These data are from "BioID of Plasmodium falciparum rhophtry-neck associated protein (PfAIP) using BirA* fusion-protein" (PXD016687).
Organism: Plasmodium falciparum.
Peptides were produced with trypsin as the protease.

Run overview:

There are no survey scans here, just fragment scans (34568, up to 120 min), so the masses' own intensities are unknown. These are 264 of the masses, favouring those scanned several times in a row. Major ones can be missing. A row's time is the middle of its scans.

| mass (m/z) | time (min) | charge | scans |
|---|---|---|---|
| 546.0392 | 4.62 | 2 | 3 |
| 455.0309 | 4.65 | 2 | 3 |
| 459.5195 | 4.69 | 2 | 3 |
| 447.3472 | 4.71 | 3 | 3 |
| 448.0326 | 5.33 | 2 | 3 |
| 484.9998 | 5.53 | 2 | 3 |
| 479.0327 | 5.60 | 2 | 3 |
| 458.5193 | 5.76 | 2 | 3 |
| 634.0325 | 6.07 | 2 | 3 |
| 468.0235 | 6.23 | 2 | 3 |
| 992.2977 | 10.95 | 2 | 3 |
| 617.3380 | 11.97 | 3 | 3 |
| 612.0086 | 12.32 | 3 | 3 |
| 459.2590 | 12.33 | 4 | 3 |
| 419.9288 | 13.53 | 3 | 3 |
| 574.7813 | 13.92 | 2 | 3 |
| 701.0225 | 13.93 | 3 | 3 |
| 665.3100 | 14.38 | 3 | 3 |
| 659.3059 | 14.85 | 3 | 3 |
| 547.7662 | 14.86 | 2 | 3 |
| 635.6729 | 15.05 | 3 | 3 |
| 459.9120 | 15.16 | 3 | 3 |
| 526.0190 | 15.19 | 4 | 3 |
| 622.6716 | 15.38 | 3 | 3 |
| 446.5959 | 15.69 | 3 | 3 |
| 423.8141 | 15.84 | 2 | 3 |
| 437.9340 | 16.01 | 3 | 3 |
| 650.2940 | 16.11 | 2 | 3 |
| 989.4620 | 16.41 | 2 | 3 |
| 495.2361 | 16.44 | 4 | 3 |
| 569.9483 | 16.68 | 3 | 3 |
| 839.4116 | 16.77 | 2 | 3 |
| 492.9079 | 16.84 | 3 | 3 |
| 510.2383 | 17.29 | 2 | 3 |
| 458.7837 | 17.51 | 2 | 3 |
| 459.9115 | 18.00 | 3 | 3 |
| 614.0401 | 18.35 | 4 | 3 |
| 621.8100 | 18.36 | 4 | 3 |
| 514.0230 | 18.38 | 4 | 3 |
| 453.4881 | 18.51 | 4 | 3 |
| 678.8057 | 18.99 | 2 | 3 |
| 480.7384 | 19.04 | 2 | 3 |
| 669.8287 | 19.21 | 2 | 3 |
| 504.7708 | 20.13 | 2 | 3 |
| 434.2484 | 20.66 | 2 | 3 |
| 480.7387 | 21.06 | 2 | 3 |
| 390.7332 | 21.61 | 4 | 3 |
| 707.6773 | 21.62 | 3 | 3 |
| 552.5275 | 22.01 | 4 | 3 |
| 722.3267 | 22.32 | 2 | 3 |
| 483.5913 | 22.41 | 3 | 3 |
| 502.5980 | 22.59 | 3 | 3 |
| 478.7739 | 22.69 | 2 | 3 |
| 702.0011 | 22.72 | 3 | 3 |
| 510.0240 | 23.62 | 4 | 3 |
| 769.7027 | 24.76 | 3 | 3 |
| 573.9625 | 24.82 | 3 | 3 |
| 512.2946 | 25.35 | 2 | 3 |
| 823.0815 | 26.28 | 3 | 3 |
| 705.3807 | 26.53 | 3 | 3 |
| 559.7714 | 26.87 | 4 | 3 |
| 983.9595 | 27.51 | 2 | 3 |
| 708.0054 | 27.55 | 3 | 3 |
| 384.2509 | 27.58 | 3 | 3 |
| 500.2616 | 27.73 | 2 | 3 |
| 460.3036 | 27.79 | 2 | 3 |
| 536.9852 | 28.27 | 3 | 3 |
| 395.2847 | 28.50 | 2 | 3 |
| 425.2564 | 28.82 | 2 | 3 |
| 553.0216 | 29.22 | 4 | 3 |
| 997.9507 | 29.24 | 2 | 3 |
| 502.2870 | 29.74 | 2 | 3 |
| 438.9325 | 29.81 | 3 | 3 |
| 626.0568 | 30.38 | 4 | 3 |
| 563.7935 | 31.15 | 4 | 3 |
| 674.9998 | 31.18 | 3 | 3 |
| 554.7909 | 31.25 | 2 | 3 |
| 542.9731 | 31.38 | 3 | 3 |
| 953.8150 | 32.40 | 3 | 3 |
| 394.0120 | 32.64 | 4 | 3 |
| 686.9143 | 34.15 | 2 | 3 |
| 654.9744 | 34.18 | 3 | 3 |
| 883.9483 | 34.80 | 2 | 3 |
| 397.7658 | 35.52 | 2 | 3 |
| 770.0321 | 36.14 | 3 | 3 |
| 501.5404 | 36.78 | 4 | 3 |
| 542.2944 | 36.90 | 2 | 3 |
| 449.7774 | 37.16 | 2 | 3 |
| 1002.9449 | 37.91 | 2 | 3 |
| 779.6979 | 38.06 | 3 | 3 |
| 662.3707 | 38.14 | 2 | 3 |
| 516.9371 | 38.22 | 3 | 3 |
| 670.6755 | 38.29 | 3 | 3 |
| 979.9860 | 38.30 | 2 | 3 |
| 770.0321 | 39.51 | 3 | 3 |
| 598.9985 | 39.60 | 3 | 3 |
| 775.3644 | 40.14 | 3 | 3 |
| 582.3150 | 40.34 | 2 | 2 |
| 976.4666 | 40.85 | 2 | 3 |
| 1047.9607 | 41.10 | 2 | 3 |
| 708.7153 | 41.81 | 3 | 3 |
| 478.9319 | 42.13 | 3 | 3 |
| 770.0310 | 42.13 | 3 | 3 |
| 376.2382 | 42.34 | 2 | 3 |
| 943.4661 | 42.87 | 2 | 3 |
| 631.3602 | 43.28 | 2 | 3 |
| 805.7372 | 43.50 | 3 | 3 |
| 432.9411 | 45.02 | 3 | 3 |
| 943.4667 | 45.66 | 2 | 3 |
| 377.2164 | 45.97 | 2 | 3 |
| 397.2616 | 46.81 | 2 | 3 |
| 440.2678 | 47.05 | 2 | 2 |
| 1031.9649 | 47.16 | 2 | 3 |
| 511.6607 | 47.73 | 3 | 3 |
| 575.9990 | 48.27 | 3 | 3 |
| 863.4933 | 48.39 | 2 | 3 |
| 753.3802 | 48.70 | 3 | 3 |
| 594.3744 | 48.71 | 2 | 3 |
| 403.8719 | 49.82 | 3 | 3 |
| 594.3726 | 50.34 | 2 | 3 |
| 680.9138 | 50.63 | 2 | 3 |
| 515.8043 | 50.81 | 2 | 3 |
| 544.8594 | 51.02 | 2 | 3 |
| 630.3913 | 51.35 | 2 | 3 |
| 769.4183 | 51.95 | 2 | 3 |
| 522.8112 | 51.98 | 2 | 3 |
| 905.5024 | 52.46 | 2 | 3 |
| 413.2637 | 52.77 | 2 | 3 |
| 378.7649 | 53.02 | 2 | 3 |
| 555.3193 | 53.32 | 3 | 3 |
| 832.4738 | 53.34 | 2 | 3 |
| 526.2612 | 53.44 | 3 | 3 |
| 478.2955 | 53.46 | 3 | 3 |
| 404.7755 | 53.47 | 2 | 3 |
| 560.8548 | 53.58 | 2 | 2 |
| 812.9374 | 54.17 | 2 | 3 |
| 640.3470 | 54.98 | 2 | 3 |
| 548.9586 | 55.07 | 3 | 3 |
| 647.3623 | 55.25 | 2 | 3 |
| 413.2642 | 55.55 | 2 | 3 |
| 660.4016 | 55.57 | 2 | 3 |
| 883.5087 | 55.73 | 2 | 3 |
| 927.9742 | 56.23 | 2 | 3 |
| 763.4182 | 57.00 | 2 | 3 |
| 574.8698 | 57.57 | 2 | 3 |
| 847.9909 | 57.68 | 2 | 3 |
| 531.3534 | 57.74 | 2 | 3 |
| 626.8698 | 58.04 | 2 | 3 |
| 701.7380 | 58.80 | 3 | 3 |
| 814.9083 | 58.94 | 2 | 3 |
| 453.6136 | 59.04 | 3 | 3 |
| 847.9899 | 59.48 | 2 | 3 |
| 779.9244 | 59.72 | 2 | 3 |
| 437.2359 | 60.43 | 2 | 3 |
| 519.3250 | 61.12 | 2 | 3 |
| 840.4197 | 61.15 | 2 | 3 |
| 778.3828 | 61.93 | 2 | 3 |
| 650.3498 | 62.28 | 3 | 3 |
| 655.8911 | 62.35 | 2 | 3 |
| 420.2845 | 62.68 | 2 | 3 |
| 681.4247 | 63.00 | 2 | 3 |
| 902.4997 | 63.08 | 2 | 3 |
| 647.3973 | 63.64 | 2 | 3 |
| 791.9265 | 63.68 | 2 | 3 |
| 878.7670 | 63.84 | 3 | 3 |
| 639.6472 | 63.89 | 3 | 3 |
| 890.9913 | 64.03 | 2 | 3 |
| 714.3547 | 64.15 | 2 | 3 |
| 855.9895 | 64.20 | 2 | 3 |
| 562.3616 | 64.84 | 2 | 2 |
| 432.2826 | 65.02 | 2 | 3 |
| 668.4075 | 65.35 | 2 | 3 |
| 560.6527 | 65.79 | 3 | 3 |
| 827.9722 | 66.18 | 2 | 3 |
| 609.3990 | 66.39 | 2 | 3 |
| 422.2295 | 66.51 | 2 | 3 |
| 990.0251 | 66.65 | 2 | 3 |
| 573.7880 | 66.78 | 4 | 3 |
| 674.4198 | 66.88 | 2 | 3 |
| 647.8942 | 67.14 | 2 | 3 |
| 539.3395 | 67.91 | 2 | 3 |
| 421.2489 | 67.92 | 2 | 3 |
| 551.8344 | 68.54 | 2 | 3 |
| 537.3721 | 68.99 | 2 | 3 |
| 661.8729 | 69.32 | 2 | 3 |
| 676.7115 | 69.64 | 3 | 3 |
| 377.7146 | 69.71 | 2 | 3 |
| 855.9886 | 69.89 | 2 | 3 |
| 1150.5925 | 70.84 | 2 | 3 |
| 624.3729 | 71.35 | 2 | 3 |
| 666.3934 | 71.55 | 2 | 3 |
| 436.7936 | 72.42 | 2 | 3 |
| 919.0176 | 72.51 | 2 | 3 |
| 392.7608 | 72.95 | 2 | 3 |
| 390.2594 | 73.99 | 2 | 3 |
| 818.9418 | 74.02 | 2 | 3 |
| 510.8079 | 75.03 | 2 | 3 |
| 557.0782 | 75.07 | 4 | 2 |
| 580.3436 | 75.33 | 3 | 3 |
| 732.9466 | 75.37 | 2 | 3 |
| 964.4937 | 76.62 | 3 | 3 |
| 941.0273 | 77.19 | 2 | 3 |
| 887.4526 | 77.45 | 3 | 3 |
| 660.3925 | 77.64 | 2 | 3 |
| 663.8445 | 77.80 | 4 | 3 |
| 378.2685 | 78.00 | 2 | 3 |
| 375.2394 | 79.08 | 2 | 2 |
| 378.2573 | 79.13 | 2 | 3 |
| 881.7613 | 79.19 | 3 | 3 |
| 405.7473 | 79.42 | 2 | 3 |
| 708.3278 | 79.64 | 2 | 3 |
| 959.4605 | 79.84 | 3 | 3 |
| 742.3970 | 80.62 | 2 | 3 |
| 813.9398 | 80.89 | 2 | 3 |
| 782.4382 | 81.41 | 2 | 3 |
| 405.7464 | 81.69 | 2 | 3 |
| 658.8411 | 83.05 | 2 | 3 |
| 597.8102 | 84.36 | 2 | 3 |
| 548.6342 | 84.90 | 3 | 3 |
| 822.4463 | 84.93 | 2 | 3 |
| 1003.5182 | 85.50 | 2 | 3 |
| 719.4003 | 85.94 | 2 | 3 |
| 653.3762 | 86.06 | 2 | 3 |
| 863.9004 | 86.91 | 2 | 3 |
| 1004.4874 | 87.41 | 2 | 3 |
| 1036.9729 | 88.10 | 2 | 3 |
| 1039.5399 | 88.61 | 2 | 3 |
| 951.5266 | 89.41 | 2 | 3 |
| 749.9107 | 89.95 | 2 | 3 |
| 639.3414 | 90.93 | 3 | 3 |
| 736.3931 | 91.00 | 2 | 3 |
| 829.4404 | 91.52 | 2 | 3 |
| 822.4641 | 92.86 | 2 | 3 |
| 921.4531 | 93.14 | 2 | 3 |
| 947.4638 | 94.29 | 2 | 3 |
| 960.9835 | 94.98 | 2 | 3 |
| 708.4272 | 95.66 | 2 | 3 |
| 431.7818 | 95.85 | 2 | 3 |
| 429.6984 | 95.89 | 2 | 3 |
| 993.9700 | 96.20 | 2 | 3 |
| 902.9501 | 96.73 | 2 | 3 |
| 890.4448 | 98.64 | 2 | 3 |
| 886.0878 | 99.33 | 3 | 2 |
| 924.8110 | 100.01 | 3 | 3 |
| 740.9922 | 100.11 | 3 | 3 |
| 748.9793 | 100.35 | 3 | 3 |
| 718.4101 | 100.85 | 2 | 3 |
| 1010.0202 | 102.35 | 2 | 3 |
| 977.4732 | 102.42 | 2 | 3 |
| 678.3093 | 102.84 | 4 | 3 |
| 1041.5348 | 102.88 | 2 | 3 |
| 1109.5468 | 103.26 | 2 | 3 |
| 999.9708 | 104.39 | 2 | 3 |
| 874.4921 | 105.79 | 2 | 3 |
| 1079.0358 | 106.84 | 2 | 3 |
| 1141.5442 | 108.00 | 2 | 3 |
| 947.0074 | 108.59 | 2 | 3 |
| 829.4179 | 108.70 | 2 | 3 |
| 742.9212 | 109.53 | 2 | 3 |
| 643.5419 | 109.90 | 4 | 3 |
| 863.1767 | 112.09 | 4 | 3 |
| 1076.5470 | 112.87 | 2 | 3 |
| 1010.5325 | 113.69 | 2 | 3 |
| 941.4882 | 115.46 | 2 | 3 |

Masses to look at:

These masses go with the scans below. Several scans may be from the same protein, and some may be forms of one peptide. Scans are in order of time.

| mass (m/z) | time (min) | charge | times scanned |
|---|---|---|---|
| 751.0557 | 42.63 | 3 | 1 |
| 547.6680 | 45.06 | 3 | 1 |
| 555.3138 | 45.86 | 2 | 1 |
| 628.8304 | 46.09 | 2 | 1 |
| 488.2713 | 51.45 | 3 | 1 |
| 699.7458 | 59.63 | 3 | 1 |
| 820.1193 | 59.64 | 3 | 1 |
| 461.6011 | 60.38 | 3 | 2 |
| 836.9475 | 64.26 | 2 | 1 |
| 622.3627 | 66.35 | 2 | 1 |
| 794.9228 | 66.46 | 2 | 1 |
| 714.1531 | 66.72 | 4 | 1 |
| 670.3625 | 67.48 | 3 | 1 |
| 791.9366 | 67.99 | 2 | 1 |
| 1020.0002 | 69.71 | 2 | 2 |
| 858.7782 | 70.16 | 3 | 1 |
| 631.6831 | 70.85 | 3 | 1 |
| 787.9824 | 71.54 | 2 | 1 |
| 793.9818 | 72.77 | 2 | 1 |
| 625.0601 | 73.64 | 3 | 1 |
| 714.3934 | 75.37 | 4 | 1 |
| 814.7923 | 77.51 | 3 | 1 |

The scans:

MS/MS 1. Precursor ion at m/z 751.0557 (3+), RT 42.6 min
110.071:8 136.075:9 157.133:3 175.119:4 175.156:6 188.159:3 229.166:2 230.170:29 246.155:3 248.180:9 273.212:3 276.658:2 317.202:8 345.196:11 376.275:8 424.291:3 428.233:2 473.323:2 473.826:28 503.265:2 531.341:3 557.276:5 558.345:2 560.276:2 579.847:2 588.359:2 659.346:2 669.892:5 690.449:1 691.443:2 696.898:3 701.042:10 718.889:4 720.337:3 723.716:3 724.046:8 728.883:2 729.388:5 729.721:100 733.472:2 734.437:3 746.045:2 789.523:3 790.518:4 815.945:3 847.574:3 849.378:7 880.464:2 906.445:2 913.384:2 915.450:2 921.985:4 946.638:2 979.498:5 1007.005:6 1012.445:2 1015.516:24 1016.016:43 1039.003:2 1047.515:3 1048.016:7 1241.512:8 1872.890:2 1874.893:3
Peak annotations: 376.275 is y1 +K[+229.1629], 847.574 is y3 +NK[+229.1629], 424.291 is y3(2+), 946.638 is y4 +V, 473.826 is y4(2+), 531.341 is y5(2+) +D, 588.359 is y6(2+) +N, 669.892 is y7(2+) +Y, 815.945 is y9(2+) +YE, 880.464 is y10(2+) +E, 345.196 is b1 +[+229.1629]-D, 913.384 is b5, 579.847 is y6-NH3(2+), 428.233 is b2-CH4SO, 557.276 is b3-CH4SO, 720.337 is b4-CH4SO, 849.378 is b5-CH4SO, 1012.445 is b6-CH4SO, 1241.512 is b8-CH4SO, 317.202 is a1, 729.721 is p-CH4SO(3+), 136.075 is immonium Y, 230.170 is tag ion
Proposed peptide: [+229.1629]-DM[+15.9949]EYEYNDVNK[+229.1629]K[+229.1629]
Probability correct: 99%

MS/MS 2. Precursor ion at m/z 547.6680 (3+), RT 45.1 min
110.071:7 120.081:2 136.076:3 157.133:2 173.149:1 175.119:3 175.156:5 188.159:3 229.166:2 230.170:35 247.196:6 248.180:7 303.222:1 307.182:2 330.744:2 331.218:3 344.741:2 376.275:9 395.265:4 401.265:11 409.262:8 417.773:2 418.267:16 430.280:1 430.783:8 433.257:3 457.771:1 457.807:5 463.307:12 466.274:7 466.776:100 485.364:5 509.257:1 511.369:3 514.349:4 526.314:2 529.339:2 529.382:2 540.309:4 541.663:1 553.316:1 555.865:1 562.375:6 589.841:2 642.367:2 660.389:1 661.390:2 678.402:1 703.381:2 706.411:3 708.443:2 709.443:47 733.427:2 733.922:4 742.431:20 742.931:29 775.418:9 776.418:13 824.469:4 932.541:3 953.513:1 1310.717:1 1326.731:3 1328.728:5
Peak annotations: 376.275 is y1 +K[+229.1629], 463.307 is y2 +S, 562.375 is y3 +V, 709.443 is y4 +F, 824.469 is y5 +N[+0.9840], 953.513 is y6 +E, 331.218 is b1 +[+229.1629]-T, 344.741 is b2(2+) +K[+229.1629], 409.262 is b3(2+) +E, 932.541 is b4 +N[+0.9840], 466.776 is b4(2+), 540.309 is b5(2+) +F, 589.841 is b6(2+) +V, 457.771 is b4-H2O(2+), 303.222 is a1, 541.663 is p-H2O(3+), 120.081 is immonium F, 230.170 is tag ion
Proposed peptide: [+229.1629]-TK[+229.1629]EN[+0.9840]FVSK[+229.1629]
Probability correct: 99%

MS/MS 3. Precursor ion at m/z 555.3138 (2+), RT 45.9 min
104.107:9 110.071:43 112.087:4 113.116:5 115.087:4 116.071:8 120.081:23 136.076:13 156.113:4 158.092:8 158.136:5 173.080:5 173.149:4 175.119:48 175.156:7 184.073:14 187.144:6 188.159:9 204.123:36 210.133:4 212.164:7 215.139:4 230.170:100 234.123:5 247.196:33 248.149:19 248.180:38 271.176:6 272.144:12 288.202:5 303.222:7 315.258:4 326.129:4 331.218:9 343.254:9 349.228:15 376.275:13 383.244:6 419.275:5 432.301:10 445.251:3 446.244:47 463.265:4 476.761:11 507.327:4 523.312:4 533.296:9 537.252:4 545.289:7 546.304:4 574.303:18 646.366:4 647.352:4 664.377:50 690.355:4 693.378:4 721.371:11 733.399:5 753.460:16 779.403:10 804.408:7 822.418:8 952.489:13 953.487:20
Peak annotations: 175.119 is y1 +R, 288.202 is y2 +I, 664.377 is y5 +QFT, 779.403 is y6 +D, 331.218 is b1 +[+229.1629]-T, 446.244 is b2 +D, 574.303 is b3 +Q, 721.371 is b4 +F, 822.418 is b5 +T, 158.092 is y1-NH3, 271.176 is y2-NH3, 646.366 is y5-H2O, 647.352 is y5-NH3, 804.408 is b5-H2O, 303.222 is a1, 693.378 is a4, 546.304 is p-H2O(2+), 112.087 is immonium R-NH3, 120.081 is immonium F, 230.170 is tag ion
Proposed peptide: [+229.1629]-TDQFTIR
Probability correct: 98%

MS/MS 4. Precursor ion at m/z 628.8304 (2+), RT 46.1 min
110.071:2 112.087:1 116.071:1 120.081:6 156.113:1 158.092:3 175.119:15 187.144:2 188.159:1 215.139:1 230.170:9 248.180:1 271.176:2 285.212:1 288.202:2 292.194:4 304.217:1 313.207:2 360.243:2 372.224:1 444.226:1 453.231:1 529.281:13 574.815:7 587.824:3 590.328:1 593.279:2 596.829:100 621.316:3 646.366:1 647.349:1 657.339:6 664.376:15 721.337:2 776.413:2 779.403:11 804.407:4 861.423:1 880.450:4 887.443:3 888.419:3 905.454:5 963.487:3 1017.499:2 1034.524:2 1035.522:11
Against scan 3, the neutral mass is about 147.03 Da heavier. Shared peaks include that scan's y1, y2, y5 and y6. Shifted by that mass: scan 3's b2 to 593.279 (b3 here), b3 to 721.337 (b4 here).
Peak annotations: 175.119 is y1 +R, 288.202 is y2 +I, 664.376 is y5 +QFT, 779.403 is y6 +D, 880.450 is y7 +T, 593.279 is b3 +[+229.1629]-M[+15.9949]TD, 721.337 is b4 +Q, 158.092 is y1-NH3, 271.176 is y2-NH3, 372.224 is y3-NH3, 646.366 is y5-H2O, 647.349 is y5-NH3, 529.281 is b3-CH4SO, 657.339 is b4-CH4SO, 804.407 is b5-CH4SO, 905.454 is b6-CH4SO, 596.829 is p-CH4SO(2+), 112.087 is immonium R-NH3, 120.081 is immonium F, 230.170 is tag ion
Proposed peptide: [+229.1629]-M[+15.9949]TDQFTIR
Probability correct: 99%

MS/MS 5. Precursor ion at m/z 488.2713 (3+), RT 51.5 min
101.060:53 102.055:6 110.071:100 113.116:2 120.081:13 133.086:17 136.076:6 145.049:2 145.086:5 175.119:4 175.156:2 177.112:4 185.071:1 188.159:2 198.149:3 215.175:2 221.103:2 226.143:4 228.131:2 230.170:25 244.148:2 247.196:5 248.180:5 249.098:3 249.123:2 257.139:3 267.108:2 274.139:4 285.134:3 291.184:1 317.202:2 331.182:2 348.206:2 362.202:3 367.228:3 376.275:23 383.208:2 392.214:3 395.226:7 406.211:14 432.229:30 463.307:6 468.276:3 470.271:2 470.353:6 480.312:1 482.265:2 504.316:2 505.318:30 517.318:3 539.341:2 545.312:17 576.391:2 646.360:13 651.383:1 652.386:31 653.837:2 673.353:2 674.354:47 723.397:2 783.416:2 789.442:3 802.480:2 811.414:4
Peak annotations: 376.275 is y1 +K[+229.1629], 505.318 is y2 +E, 652.386 is y3 +F, 789.442 is y4 +H, 395.226 is y4(2+), 317.202 is b1 +[+229.1629]-S, 432.229 is b2 +D, 545.312 is b3 +L, 674.354 is b4 +E, 811.414 is b5 +H, 406.211 is b5(2+), 517.318 is a3, 646.360 is a4, 783.416 is a5, 482.265 is p-H2O(3+), 249.098 is EH-H2O internal, 257.139 is HF-CO internal, 267.108 is EH internal, 285.134 is HF internal, 102.055 is immonium E, 110.071 is immonium H, 120.081 is immonium F, 230.170 is tag ion
Proposed peptide: [+229.1629]-SDLEHFEK[+229.1629]
Probability correct: 99%

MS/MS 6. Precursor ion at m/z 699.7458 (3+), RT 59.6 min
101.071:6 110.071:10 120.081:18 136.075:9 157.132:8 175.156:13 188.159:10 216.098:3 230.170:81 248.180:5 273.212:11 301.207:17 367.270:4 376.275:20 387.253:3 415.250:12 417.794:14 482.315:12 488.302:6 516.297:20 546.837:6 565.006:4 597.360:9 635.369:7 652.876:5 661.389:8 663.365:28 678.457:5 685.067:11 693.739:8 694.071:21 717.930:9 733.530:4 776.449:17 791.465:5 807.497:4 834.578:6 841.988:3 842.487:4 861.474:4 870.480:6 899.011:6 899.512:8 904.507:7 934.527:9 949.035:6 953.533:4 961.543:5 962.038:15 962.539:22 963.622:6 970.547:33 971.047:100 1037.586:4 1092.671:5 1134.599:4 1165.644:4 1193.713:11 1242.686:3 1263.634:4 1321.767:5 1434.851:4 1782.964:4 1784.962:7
Peak annotations: 376.275 is y1 +K[+229.1629], 733.530 is y2 +K[+229.1629], 367.270 is y2(2+), 834.578 is y3 +T, 417.794 is y3(2+), 963.622 is y4 +E, 482.315 is y4(2+), 1092.671 is y5 +E, 546.837 is y5(2+), 1193.713 is y6 +T, 597.360 is y6(2+), 1321.767 is y7 +Q, 661.389 is y7(2+), 1434.851 is y8 +I, 717.930 is y8(2+), 791.465 is y9(2+) +F, 841.988 is y10(2+) +T, 899.011 is y11(2+) +N, 301.207 is b1 +[+229.1629]-A, 415.250 is b2 +N, 516.297 is b3 +T, 663.365 is b4 +F, 776.449 is b5 +I, 904.507 is b6 +Q, 1134.599 is b8 +TE, 1263.634 is b9 +E, 861.474 is b11(2+) +TK[+229.1629], 652.876 is y7-NH3(2+), 273.212 is a1, 387.253 is a2, 488.302 is a3, 635.369 is a4, 693.739 is p-H2O(3+), 694.071 is p-NH3(3+), 216.098 is NT internal, 101.071 is immonium Q, 120.081 is immonium F, 230.170 is tag ion, 842.487 is y10(2+) iso1, 899.512 is y11(2+) iso1
Proposed peptide: [+229.1629]-ANTFIQTEETK[+229.1629]K[+229.1629]
Probability correct: 99%

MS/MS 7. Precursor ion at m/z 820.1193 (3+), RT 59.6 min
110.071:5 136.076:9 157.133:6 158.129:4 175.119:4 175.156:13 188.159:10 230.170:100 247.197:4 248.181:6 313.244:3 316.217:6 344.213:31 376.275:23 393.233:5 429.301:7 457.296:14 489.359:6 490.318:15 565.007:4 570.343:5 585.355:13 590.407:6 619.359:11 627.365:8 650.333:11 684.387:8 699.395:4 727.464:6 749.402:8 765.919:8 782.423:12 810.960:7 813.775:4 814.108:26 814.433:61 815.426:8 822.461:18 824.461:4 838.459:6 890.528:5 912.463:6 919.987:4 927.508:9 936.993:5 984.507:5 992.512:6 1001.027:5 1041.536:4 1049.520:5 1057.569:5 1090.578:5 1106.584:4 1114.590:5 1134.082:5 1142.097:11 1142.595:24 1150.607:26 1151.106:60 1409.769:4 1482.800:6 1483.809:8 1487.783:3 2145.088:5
Peak annotations: 376.275 is y1 +K[+229.1629], 490.318 is y2 +N, 619.359 is y3 +E, 782.423 is y4 +Y, 570.343 is y5(2+) +K[+229.1629], 627.365 is y6(2+) +N, 684.387 is y7(2+) +N, 765.919 is y8(2+) +Y, 822.461 is y9(2+) +I, 936.993 is y11(2+) +ND, 1001.027 is y12(2+) +Q, 1057.569 is y13(2+) +L, 344.213 is b1 +[+229.1629]-N, 457.296 is b2 +L, 585.355 is b3 +Q, 699.395 is b4 +N, 927.508 is b6 +DI, 1090.578 is b7 +Y, 838.459 is b10(2+) +NNK[+229.1629], 919.987 is b11(2+) +Y, 984.507 is b12(2+) +E, 1041.536 is b13(2+) +N, 992.512 is y12-NH3(2+), 316.217 is a1, 429.301 is a2, 813.775 is p-H2O(3+), 814.108 is p-NH3(3+), 136.076 is immonium Y, 230.170 is tag ion
Proposed peptide: [+229.1629]-NLQNDIYNNK[+229.1629]YENK[+229.1629] picked at isotope +1
Probability correct: 99%

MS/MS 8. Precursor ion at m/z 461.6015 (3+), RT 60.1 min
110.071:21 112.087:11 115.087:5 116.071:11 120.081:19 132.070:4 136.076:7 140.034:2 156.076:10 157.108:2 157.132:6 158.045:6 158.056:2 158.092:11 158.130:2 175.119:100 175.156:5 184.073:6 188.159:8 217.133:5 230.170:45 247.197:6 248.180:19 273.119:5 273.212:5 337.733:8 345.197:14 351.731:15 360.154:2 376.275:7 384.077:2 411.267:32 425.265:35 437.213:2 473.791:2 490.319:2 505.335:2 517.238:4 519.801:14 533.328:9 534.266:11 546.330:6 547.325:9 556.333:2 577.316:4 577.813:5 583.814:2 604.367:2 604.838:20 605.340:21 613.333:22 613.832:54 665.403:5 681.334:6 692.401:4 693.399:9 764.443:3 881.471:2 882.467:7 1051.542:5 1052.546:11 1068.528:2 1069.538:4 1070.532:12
Peak annotations: 175.119 is y1 +R, 437.213 is y3 +FD, 534.266 is y4 +P, 681.334 is y5 +F, 519.801 is y6(2+) +K[+229.1629], 345.197 is b1 +[+229.1629]-D, 351.731 is b2(2+) +K[+229.1629], 425.265 is b3(2+) +F, 473.791 is b4(2+) +P, 547.325 is b5(2+) +F, 604.838 is b6(2+) +D, 157.108 is y1-H2O, 158.092 is y1-NH3, 273.119 is y2-NH3, 517.238 is y4-NH3, 360.154 is PFD internal, 112.087 is immonium R-NH3, 120.081 is immonium F, 230.170 is tag ion, 605.340 is b6(2+) iso1
Proposed peptide: [+229.1629]-DK[+229.1629]FPFDR
Probability correct: 95%

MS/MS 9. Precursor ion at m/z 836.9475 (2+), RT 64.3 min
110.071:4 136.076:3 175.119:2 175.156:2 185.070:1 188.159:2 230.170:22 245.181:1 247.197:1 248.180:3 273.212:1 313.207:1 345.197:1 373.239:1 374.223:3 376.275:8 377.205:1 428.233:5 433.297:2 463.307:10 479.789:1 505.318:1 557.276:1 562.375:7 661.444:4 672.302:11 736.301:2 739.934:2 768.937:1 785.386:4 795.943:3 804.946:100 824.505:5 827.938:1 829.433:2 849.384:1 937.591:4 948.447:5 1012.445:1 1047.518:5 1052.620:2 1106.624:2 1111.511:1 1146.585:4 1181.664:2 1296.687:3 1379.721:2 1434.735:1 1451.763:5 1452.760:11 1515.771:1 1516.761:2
Peak annotations: 376.275 is y1 +K[+229.1629], 463.307 is y2 +S, 562.375 is y3 +V, 661.444 is y4 +V, 824.505 is y5 +Y, 937.591 is y6 +I, 1052.620 is y7 +D, 1181.664 is y8 +E, 1296.687 is y9 +D, 377.205 is b1 +[+229.1629]-M[+15.9949], 736.301 is b4 +DED, 849.384 is b5 +I, 1012.445 is b6 +Y, 1111.511 is b7 +V, 428.233 is b2-CH4SO, 557.276 is b3-CH4SO, 672.302 is b4-CH4SO, 785.386 is b5-CH4SO, 948.447 is b6-CH4SO, 1047.518 is b7-CH4SO, 1146.585 is b8-CH4SO, 804.946 is p-CH4SO(2+), 827.938 is p-H2O(2+), 136.076 is immonium Y, 230.170 is tag ion
Proposed peptide: [+229.1629]-M[+15.9949]DEDIYVVSK[+229.1629]
Probability correct: 99%

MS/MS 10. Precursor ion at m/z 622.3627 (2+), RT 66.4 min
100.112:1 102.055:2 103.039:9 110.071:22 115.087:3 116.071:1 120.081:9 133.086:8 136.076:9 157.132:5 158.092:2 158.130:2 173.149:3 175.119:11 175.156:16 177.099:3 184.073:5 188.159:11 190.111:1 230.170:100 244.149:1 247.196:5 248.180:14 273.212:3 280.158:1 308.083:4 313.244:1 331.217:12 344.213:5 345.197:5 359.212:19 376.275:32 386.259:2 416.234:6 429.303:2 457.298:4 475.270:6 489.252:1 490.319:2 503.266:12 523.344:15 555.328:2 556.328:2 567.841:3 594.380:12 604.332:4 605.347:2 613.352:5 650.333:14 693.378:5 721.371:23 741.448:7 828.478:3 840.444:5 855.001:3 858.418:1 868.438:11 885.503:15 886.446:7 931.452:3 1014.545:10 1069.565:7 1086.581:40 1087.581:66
Peak annotations: 376.275 is y1 +K[+229.1629], 523.344 is y2 +F, 594.380 is y3 +A, 741.448 is y4 +F, 828.478 is y5 +S, 885.503 is y6 +G, 359.212 is b1 +[+229.1629]-E, 416.234 is b2 +G, 503.266 is b3 +S, 650.333 is b4 +F, 721.371 is b5 +A, 868.438 is b6 +F, 331.217 is a1, 475.270 is a3, 693.378 is a5, 840.444 is a6, 613.352 is p-H2O(2+), 102.055 is immonium E, 120.081 is immonium F, 230.170 is tag ion
Proposed peptide: [+229.1629]-EGSFAFK[+229.1629]
Probability correct: 95%

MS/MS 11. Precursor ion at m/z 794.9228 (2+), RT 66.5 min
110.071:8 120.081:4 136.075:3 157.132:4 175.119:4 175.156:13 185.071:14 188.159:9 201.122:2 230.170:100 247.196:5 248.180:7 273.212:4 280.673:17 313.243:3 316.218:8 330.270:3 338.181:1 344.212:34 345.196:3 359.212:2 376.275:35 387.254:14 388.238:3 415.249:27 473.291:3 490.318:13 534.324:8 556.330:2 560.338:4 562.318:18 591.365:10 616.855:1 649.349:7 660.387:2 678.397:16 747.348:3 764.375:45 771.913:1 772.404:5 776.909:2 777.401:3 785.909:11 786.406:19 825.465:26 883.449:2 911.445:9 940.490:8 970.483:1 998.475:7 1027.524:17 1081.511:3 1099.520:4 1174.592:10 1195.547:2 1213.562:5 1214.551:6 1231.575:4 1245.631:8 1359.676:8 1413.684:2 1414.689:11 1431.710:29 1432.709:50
Peak annotations: 376.275 is y1 +K[+229.1629], 490.318 is y2 +N, 591.365 is y3 +T, 678.397 is y4 +S, 825.465 is y5 +F, 940.490 is y6 +D, 1027.524 is y7 +S, 1174.592 is y8 +F, 1245.631 is y9 +A, 344.212 is b1 +[+229.1629]-N, 415.249 is b2 +A, 562.318 is b3 +F, 649.349 is b4 +S, 764.375 is b5 +D, 911.445 is b6 +F, 998.475 is b7 +S, 1099.520 is b8 +T, 1213.562 is b9 +N, 473.291 is y2-NH3, 660.387 is y4-H2O, 747.348 is b5-NH3, 1081.511 is b8-H2O, 1195.547 is b9-H2O, 316.218 is a1, 387.254 is a2, 534.324 is a3, 883.449 is a6, 970.483 is a7, 785.909 is p-H2O(2+), 786.406 is p-NH3(2+), 120.081 is immonium F, 230.170 is tag ion
Proposed peptide: [+229.1629]-NAFSDFSTNK[+229.1629]
Probability correct: 99%

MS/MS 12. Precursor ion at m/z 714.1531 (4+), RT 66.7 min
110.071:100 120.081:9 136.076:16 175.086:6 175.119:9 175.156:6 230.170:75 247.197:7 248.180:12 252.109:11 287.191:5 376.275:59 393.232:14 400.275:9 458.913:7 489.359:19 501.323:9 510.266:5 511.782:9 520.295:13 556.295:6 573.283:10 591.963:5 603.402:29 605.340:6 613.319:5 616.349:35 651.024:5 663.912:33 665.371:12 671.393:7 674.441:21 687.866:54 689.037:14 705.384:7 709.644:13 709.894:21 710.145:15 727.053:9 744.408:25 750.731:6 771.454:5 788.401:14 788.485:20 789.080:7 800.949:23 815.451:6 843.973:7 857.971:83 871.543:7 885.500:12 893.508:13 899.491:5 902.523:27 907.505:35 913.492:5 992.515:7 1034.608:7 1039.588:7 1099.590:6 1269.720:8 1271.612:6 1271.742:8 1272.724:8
Peak annotations: 376.275 is y1 +K[+229.1629], 489.359 is y2 +I, 603.402 is y3 +N, 674.441 is y4 +A, 788.485 is y5 +N, 902.523 is y6 +N, 1039.588 is y7 +H, 520.295 is y7(2+), 287.191 is b1 +[+229.1629]-G, 400.275 is b2 +I, 501.323 is b3 +T, 616.349 is b4 +N[+0.9840], 788.401 is b6 +GD, 687.866 is b9(2+) +NK[+229.1629]D, 744.408 is b10(2+) +L, 800.949 is b11(2+) +L, 857.971 is b12(2+) +N, 907.505 is b13(2+) +V, 651.024 is b14(3+) +H, 689.037 is b15(3+) +N, 727.053 is b16(3+) +N, 750.731 is b17(3+) +A, 771.454 is y5-NH3, 885.500 is y6-NH3, 511.782 is y7-NH3(2+), 709.644 is p-NH3(4+), 252.109 is HN internal, 110.071 is immonium H, 230.170 is tag ion, 709.894 is p-NH3(4+) iso1, 710.145 is p-NH3(4+) iso2
Proposed peptide: [+229.1629]-GITN[+0.9840]GDNK[+229.1629]DLLNVHNNANIK[+229.1629] picked at isotope +1
Probability correct: 90%

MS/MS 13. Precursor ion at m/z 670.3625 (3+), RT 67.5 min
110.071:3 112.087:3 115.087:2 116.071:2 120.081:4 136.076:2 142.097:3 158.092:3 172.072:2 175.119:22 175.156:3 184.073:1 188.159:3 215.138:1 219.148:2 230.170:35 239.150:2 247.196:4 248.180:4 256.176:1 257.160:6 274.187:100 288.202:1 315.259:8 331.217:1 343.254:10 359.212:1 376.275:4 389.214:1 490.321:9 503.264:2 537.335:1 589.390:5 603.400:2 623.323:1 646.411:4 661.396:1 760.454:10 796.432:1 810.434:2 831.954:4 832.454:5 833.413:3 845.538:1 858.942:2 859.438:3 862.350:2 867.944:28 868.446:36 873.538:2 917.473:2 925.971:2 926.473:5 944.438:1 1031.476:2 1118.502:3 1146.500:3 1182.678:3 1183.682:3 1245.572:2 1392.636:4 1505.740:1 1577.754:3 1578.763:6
Peak annotations: 175.119 is y1 +R, 274.187 is y2 +V, 389.214 is y3 +D, 833.413 is y15(2+), 343.254 is b1 +[+229.1629]-I, 490.321 is b2 +F, 589.390 is b3 +V, 646.411 is b4 +G, 760.454 is b5 +N, 873.538 is b6 +I, 810.434 is b13(2+), 867.944 is b14(2+) +D, 917.473 is b15(2+) +V, 158.092 is y1-NH3, 256.176 is y2-H2O, 257.160 is y2-NH3, 944.438 is y8-NH3, 1031.476 is y9-NH3, 1118.502 is y10-NH3, 858.942 is b14-H2O(2+), 859.438 is b14-NH3(2+), 315.259 is a1, 845.538 is a6, 172.072 is GN internal, 112.087 is immonium R-NH3, 120.081 is immonium F, 230.170 is tag ion, 868.446 is b14(2+) iso1
Proposed peptide: [+229.1629]-IFVGNISSSAREEDVR picked at isotope +1
Probability correct: 99%

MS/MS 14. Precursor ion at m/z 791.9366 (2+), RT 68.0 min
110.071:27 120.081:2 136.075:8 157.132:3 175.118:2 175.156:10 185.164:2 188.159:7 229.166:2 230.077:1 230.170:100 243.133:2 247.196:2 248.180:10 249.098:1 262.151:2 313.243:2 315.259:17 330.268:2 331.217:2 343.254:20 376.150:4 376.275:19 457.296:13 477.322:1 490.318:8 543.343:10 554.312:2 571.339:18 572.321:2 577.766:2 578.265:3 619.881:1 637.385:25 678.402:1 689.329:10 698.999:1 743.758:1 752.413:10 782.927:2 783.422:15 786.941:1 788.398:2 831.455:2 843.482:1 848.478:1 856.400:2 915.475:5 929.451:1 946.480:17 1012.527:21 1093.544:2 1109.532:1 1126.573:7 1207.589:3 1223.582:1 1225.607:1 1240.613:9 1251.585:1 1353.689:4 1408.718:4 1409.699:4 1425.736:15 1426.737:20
Peak annotations: 376.275 is y1 +K[+229.1629], 490.318 is y2 +N, 637.385 is y3 +F, 752.413 is y4 +D, 915.475 is y5 +Y, 1012.527 is y6 +P, 1126.573 is y7 +N, 1240.613 is y8 +N, 343.254 is b1 +[+229.1629]-I, 457.296 is b2 +N, 571.339 is b3 +N, 831.455 is b5 +PY, 946.480 is b6 +D, 1093.544 is b7 +F, 1207.589 is b8 +N, 1223.582 is y8-NH3, 554.312 is b3-NH3, 929.451 is b6-NH3, 315.259 is a1, 543.343 is a3, 782.927 is p-H2O(2+), 783.422 is p-NH3(2+), 376.150 is PYD internal, 120.081 is immonium F, 136.075 is immonium Y, 230.170 is tag ion
Proposed peptide: [+229.1629]-INNPYDFNK[+229.1629]
Probability correct: 99%

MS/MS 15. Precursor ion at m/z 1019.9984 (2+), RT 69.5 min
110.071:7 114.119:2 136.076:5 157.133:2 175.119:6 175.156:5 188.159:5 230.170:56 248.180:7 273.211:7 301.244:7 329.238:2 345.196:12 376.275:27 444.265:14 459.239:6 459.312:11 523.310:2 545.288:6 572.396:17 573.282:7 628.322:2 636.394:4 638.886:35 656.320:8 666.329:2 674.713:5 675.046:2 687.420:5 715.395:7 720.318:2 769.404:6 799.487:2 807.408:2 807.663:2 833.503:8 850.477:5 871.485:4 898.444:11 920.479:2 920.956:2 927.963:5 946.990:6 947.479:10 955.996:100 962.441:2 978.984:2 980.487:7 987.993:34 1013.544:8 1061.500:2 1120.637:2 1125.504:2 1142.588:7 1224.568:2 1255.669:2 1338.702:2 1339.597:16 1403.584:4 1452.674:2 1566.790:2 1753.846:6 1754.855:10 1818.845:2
Peak annotations: 376.275 is y1 +K[+229.1629], 523.310 is y2 +M[+15.9949], 636.394 is y3 +L, 345.196 is b1 +[+229.1629]-D, 459.239 is b2 +N, 573.282 is b3 +N, 720.318 is b4 +M[+15.9949], 962.441 is b6 +IE, 1125.504 is b7 +Y, 1403.584 is b9 +YD, 459.312 is y2-CH4SO, 572.396 is y3-CH4SO, 687.420 is y4-CH4SO, 1013.544 is y6-CH4SO, 1142.588 is y7-CH4SO, 1255.669 is y8-CH4SO, 656.320 is b4-CH4SO, 769.404 is b5-CH4SO, 898.444 is b6-CH4SO, 1224.568 is b8-CH4SO, 1339.597 is b9-CH4SO, 1452.674 is b10-CH4SO, 545.288 is a3, 987.993 is p-CH4SO(2+), 136.076 is immonium Y, 230.170 is tag ion
Proposed peptide: [+229.1629]-DNNM[+15.9949]IEYYDLM[+15.9949]K[+229.1629]
Probability correct: 90%

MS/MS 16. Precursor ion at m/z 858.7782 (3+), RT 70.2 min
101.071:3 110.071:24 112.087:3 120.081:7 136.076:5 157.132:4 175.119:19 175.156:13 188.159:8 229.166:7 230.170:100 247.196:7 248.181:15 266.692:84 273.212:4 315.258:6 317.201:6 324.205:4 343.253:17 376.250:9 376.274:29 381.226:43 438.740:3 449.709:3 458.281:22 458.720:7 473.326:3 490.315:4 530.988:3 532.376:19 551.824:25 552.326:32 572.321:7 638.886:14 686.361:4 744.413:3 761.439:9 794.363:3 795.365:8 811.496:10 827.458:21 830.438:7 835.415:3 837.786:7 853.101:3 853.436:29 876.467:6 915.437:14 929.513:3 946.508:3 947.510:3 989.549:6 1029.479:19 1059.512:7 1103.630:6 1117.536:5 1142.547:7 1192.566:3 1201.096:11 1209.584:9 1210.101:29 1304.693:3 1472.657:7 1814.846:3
Peak annotations: 175.119 is y1 +R, 532.376 is y2 +K[+229.1629], 266.692 is y2(2+), 324.205 is y3(2+) +D, 761.439 is y4 +N, 381.226 is y4(2+), 876.467 is y5 +D, 438.740 is y5(2+), 989.549 is y6 +L, 551.824 is y7(2+) +L, 1304.693 is y9 +SD, 830.438 is y12(2+) +NIQ, 343.253 is b1 +[+229.1629]-L, 458.281 is b2 +D, 572.321 is b3 +N, 686.361 is b4 +N, 915.437 is b6 +ND, 1029.479 is b7 +N, 1142.547 is b8 +I, 1472.657 is b11 +QSD, 744.413 is y4-NH3, 315.258 is a1, 853.101 is p-NH3(3+), 101.071 is immonium Q, 112.087 is immonium R-NH3, 230.170 is tag ion, 552.326 is y7(2+) iso1
Proposed peptide: [+229.1629]-LDNNNDNIQSDLLDNDK[+229.1629]R
Probability correct: 99%

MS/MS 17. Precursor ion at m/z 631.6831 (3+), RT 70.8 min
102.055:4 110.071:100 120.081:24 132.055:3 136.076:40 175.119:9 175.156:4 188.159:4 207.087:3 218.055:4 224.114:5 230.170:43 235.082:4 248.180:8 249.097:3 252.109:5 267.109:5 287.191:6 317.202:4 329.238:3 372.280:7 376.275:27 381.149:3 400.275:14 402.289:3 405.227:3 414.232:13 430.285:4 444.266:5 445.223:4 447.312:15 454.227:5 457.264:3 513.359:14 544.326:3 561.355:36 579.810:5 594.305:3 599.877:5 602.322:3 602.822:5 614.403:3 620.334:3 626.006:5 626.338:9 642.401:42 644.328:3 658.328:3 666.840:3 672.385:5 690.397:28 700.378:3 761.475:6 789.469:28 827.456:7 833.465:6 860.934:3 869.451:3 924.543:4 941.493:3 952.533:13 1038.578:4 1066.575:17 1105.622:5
Peak annotations: 376.275 is y1 +K[+229.1629], 447.312 is y2 +A, 561.355 is y3 +N, 690.397 is y4 +E, 827.456 is y5 +H, 414.232 is y5(2+), 941.493 is y6 +N, 287.191 is b1 +[+229.1629]-G, 400.275 is b2 +I, 513.359 is b3 +I, 642.401 is b4 +E, 789.469 is b5 +F, 952.533 is b6 +Y, 1066.575 is b7 +N, 602.322 is b8(2+) +H, 666.840 is b9(2+) +E, 430.285 is y2-NH3, 544.326 is y3-NH3, 672.385 is y4-H2O, 405.227 is y5-H2O(2+), 658.328 is b9-NH3(2+), 372.280 is a2, 614.403 is a4, 761.475 is a5, 924.543 is a6, 1038.578 is a7, 626.006 is p-NH3(3+), 224.114 is NH-CO internal, 249.097 is HE-H2O internal, 252.109 is NH internal, 267.109 is HE internal, 381.149 is NHE internal, 102.055 is immonium E, 110.071 is immonium H, 120.081 is immonium F, 136.076 is immonium Y, 230.170 is tag ion, 626.338 is p-NH3(3+) iso1
Proposed peptide: [+229.1629]-GIIEFYNHENAK[+229.1629]
Probability correct: 99%

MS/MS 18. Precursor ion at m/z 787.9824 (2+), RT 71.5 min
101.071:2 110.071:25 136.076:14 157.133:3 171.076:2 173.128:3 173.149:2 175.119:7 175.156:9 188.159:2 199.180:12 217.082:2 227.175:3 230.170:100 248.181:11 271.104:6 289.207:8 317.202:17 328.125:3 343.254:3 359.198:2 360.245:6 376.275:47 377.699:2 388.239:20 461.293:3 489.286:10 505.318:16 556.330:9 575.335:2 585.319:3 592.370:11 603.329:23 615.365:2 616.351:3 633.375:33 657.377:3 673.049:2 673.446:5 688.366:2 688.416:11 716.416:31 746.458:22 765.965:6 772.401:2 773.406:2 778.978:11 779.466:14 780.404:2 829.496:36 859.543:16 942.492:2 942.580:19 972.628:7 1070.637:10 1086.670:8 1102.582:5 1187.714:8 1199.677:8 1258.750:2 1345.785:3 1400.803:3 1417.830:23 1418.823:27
Peak annotations: 376.275 is y1 +K[+229.1629], 505.318 is y2 +E, 633.375 is y3 +Q, 746.458 is y4 +I, 859.543 is y5 +L, 972.628 is y6 +L, 1086.670 is y7 +N, 1187.714 is y8 +T, 1258.750 is y9 +A, 317.202 is b1 +[+229.1629]-S, 388.239 is b2 +A, 489.286 is b3 +T, 603.329 is b4 +N, 716.416 is b5 +L, 829.496 is b6 +L, 942.580 is b7 +I, 1070.637 is b8 +Q, 1199.677 is b9 +E, 615.365 is y3-H2O, 616.351 is y3-NH3, 585.319 is b4-H2O, 289.207 is a1, 360.245 is a2, 461.293 is a3, 575.335 is a4, 688.416 is a5, 778.978 is p-H2O(2+), 779.466 is p-NH3(2+), 199.180 is LL-CO internal, 227.175 is LL internal, 101.071 is immonium Q, 230.170 is tag ion
Proposed peptide: [+229.1629]-SATNLLIQEK[+229.1629]
Probability correct: 99%

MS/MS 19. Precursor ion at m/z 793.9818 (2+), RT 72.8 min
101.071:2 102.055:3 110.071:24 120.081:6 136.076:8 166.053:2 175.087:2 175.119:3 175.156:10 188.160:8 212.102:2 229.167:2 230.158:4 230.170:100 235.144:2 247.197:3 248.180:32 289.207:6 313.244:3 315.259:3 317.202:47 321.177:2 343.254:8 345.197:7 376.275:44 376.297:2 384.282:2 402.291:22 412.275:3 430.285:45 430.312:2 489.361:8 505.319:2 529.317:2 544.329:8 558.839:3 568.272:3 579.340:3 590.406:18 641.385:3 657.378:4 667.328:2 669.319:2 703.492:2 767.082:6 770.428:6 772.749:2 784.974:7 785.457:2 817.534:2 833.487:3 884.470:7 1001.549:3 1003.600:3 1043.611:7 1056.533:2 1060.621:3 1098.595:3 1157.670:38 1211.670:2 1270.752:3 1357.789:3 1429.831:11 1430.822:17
Peak annotations: 376.275 is y1 +K[+229.1629], 489.361 is y2 +L, 590.406 is y3 +T, 703.492 is y4 +I, 817.534 is y5 +N, 1003.600 is y7 +GE, 1060.621 is y8 +G, 1157.670 is y9 +P, 579.340 is y9(2+), 1270.752 is y10 +I, 317.202 is b1 +[+229.1629]-S, 430.285 is b2 +I, 641.385 is b5 +PGG, 770.428 is b6 +E, 884.470 is b7 +N, 1098.595 is b9 +IT, 1211.670 is b10 +L, 412.275 is b2-H2O, 289.207 is a1, 402.291 is a2, 784.974 is p-H2O(2+), 785.457 is p-NH3(2+), 212.102 is PGG internal, 568.272 is PGGENI internal, 102.055 is immonium E, 230.170 is tag ion
Proposed peptide: [+229.1629]-SIPGGENITLK[+229.1629]
Probability correct: 99%

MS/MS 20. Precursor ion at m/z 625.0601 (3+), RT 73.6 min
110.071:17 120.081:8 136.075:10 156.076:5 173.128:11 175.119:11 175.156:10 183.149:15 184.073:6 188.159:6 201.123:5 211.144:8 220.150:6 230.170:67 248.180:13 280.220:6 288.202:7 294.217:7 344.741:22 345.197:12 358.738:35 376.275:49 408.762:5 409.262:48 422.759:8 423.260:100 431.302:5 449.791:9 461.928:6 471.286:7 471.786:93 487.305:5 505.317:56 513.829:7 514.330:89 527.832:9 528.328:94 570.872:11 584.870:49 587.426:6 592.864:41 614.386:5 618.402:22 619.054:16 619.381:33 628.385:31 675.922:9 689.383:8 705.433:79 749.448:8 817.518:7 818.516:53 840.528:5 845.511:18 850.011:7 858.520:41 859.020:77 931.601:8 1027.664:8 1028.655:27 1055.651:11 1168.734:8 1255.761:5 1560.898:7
Peak annotations: 376.275 is y1 +K[+229.1629], 505.317 is y2 +E, 618.402 is y3 +I, 705.433 is y4 +S, 818.516 is y5 +L, 931.601 is y6 +I, 1028.655 is y7 +P, 587.426 is b1 +[+229.1629]-K[+229.1629], 294.217 is b1(2+), 358.738 is b2(2+) +E, 845.511 is b3 +E, 423.260 is b3(2+), 471.786 is b4(2+) +P, 1055.651 is b5 +I, 528.328 is b5(2+), 1168.734 is b6 +L, 584.870 is b6(2+), 1255.761 is b7 +S, 628.385 is b7(2+), 749.448 is b9(2+) +IE, 487.305 is y2-H2O, 675.922 is b8-H2O(2+), 817.518 is a3, 619.054 is p-H2O(3+), 619.381 is p-NH3(3+), 173.128 is LS-CO internal, 183.149 is PI-CO internal, 201.123 is LS internal, 211.144 is PI internal, 230.170 is tag ion
Proposed peptide: [+229.1629]-K[+229.1629]EEPILSIEK[+229.1629]
Probability correct: 99%

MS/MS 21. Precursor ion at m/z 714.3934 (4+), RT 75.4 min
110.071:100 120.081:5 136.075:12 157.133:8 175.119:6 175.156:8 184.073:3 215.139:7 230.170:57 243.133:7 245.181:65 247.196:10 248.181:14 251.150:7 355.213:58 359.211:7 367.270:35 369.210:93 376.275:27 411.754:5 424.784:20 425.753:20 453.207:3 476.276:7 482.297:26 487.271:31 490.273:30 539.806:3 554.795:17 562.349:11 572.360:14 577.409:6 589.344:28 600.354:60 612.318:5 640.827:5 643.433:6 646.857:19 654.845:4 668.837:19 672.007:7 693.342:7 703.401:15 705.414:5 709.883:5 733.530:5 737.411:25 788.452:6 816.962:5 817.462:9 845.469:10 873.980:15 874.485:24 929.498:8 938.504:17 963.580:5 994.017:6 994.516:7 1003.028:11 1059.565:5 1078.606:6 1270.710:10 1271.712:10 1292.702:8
Peak annotations: 376.275 is y1 +K[+229.1629], 733.530 is y2 +K[+229.1629], 367.270 is y2(2+), 245.181 is y2(3+), 424.784 is y3(2+) +D, 963.580 is y4 +D, 482.297 is y4(2+), 1078.606 is y5 +D, 539.806 is y5(2+), 589.344 is y6(2+) +V, 1292.702 is y7 +D, 646.857 is y7(2+), 703.401 is y8(2+) +I, 788.452 is y10(2+) +GL, 816.962 is y11(2+) +G, 845.469 is y12(2+) +G, 873.980 is y13(2+) +G, 938.504 is y14(2+) +E, 1003.028 is y15(2+) +E, 1059.565 is y16(2+) +L, 359.211 is b1 +[+229.1629]-E, 487.271 is b2 +Q, 600.354 is b3 +I, 737.411 is b4 +H, 369.210 is b4(2+), 425.753 is b5(2+) +L, 490.273 is b6(2+) +E, 554.795 is b7(2+) +E, 668.837 is b11(2+), 929.498 is y14-H2O(2+), 994.017 is y15-H2O(2+), 994.516 is y15-NH3(2+), 572.360 is a3, 709.883 is p-H2O(4+), 215.139 is LE-CO internal, 243.133 is LE internal, 251.150 is IH internal, 110.071 is immonium H, 230.170 is tag ion, 817.462 is y11(2+) iso1, 874.485 is y13(2+) iso1
Proposed peptide: [+229.1629]-EQIHLEEGGGGLIDVDDDK[+229.1629]K[+229.1629]
Probability correct: 99%

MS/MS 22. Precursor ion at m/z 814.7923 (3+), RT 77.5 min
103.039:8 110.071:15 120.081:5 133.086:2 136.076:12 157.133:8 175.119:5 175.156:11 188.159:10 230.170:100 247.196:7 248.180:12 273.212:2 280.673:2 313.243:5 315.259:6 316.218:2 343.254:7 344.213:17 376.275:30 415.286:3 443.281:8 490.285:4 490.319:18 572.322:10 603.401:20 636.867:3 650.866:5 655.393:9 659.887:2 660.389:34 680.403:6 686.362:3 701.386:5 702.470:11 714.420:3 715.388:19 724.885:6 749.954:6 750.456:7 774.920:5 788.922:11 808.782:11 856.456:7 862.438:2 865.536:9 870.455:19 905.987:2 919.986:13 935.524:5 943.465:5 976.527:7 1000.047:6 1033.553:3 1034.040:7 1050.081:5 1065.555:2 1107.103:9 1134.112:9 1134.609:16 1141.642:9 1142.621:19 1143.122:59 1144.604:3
Peak annotations: 376.275 is y1 +K[+229.1629], 490.319 is y2 +N, 603.401 is y3 +L, 702.470 is y4 +V, 865.536 is y5 +Y, 1141.642 is y7 +EF, 749.954 is y8(2+) +K[+229.1629], 935.524 is y11(2+) +NQE, 1000.047 is y12(2+) +E, 344.213 is b1 +[+229.1629]-N, 443.281 is b2 +V, 572.322 is b3 +E, 686.362 is b4 +N, 943.465 is b6 +QE, 650.866 is b7(2+) +K[+229.1629], 715.388 is b8(2+) +E, 788.922 is b9(2+) +F, 870.455 is b10(2+) +Y, 919.986 is b11(2+) +V, 976.527 is b12(2+) +L, 1033.553 is b13(2+) +N, 316.218 is a1, 415.286 is a2, 808.782 is p-NH3(3+), 120.081 is immonium F, 136.076 is immonium Y, 230.170 is tag ion, 750.456 is y8(2+) iso1
Proposed peptide: [+229.1629]-NVENQEK[+229.1629]EFYVLNK[+229.1629] picked at isotope +1
Probability correct: 99%

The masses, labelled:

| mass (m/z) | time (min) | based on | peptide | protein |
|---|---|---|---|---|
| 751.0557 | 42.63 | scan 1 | [+229.1629]-DM[+15.9949]EYEYNDVNK[+229.1629]K[+229.1629] | Uncharacterized protein (C0H5A6) |
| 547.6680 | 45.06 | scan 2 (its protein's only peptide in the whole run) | [+229.1629]-TK[+229.1629]EN[+0.9840]FVSK[+229.1629] | 60S ribosomal protein L10, putative (Q8ILV2) (rests on one peptide) |
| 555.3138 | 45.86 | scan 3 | [+229.1629]-TDQFTIR | 40S ribosomal protein S24 (Q8I3R6) |
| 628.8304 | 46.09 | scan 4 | [+229.1629]-M[+15.9949]TDQFTIR | 40S ribosomal protein S24 (Q8I3R6) |
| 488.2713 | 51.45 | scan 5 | [+229.1629]-SDLEHFEK[+229.1629] | RING-type E3 ubiquitin transferase (Q8I586) |
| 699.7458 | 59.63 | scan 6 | [+229.1629]-ANTFIQTEETK[+229.1629]K[+229.1629] | RING-type E3 ubiquitin transferase (Q8I586) |
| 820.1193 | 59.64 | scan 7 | [+229.1629]-NLQNDIYNNK[+229.1629]YENK[+229.1629] picked at isotope +1 | Uncharacterized protein (C0H5A6) |
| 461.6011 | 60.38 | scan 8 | [+229.1629]-DK[+229.1629]FPFDR | RNA-binding protein, putative (Q8IJZ3) |
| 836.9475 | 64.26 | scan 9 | [+229.1629]-M[+15.9949]DEDIYVVSK[+229.1629] | Uncharacterized protein (C0H5A6) |
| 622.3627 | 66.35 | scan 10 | [+229.1629]-EGSFAFK[+229.1629] | RING-type E3 ubiquitin transferase (Q8I586) |
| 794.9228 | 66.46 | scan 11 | [+229.1629]-NAFSDFSTNK[+229.1629] | Uncharacterized protein (C0H5A6) |
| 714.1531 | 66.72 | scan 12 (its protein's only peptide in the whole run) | [+229.1629]-GITN[+0.9840]GDNK[+229.1629]DLLNVHNNANIK[+229.1629] picked at isotope +1 | AP2 domain transcription factor (C6KSN9) (rests on one peptide) |
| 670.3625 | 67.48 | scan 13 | [+229.1629]-IFVGNISSSAREEDVR picked at isotope +1 | RNA-binding protein, putative (Q8IJZ3) |
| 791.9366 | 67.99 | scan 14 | [+229.1629]-INNPYDFNK[+229.1629] | histone deacetylase (A0A144A4T0) |
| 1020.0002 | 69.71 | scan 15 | [+229.1629]-DNNM[+15.9949]IEYYDLM[+15.9949]K[+229.1629] | Uncharacterized protein (C0H5A6) |
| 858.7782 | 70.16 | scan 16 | [+229.1629]-LDNNNDNIQSDLLDNDK[+229.1629]R | RING-type E3 ubiquitin transferase (Q8I586) |
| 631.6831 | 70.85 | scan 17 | [+229.1629]-GIIEFYNHENAK[+229.1629] | RNA-binding protein, putative (Q8IJZ3) |
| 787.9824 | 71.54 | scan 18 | [+229.1629]-SATNLLIQEK[+229.1629] | histone deacetylase (A0A144A4T0) |
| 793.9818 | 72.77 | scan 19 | [+229.1629]-SIPGGENITLK[+229.1629] | RING-type E3 ubiquitin transferase (Q8I586) |
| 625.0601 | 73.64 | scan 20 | [+229.1629]-K[+229.1629]EEPILSIEK[+229.1629] | RING-type E3 ubiquitin transferase (Q8I586) |
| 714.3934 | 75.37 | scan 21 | [+229.1629]-EQIHLEEGGGGLIDVDDDK[+229.1629]K[+229.1629] | RING-type E3 ubiquitin transferase (Q8I586) |
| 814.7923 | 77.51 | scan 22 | [+229.1629]-NVENQEK[+229.1629]EFYVLNK[+229.1629] picked at isotope +1 | RING-type E3 ubiquitin transferase (Q8I586) |

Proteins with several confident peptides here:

- Scans 1, 7, 9, 11 and 15: 5 peptides of Uncharacterized protein (PF3D7_1308400, C0H5A6). These scans cover residues 1165-1178, 2092-2103, 2311-2320, 2474-2483 and 3208-3219 of its 6147 residues.
- Scans 3 and 4: 2 peptides of 40S ribosomal protein S24 (PF3D7_0519400, Q8I3R6). These scans cover residues 1-8 of its 133 residues.
- Scans 5, 6, 10, 16, 19, 20, 21 and 22: 8 peptides of RING-type E3 ubiquitin transferase (PF3D7_1233600, Q8I586). These scans cover residues 18-27, 80-86, 1229-1246, 2201-2214, 3799-3810, 3855-3865, 3884-3891 and 4368-4387 of its 5439 residues.
- Scans 8, 13 and 17: 3 peptides of RNA-binding protein, putative (PF3D7_1004400, Q8IJZ3). These scans cover residues 333-348, 482-493 and 549-555 of its 880 residues.
- Scans 14 and 18: 2 peptides of histone deacetylase (PF3D7_1472200, A0A144A4T0). These scans cover residues 1538-1547 and 2222-2230 of its 2251 residues.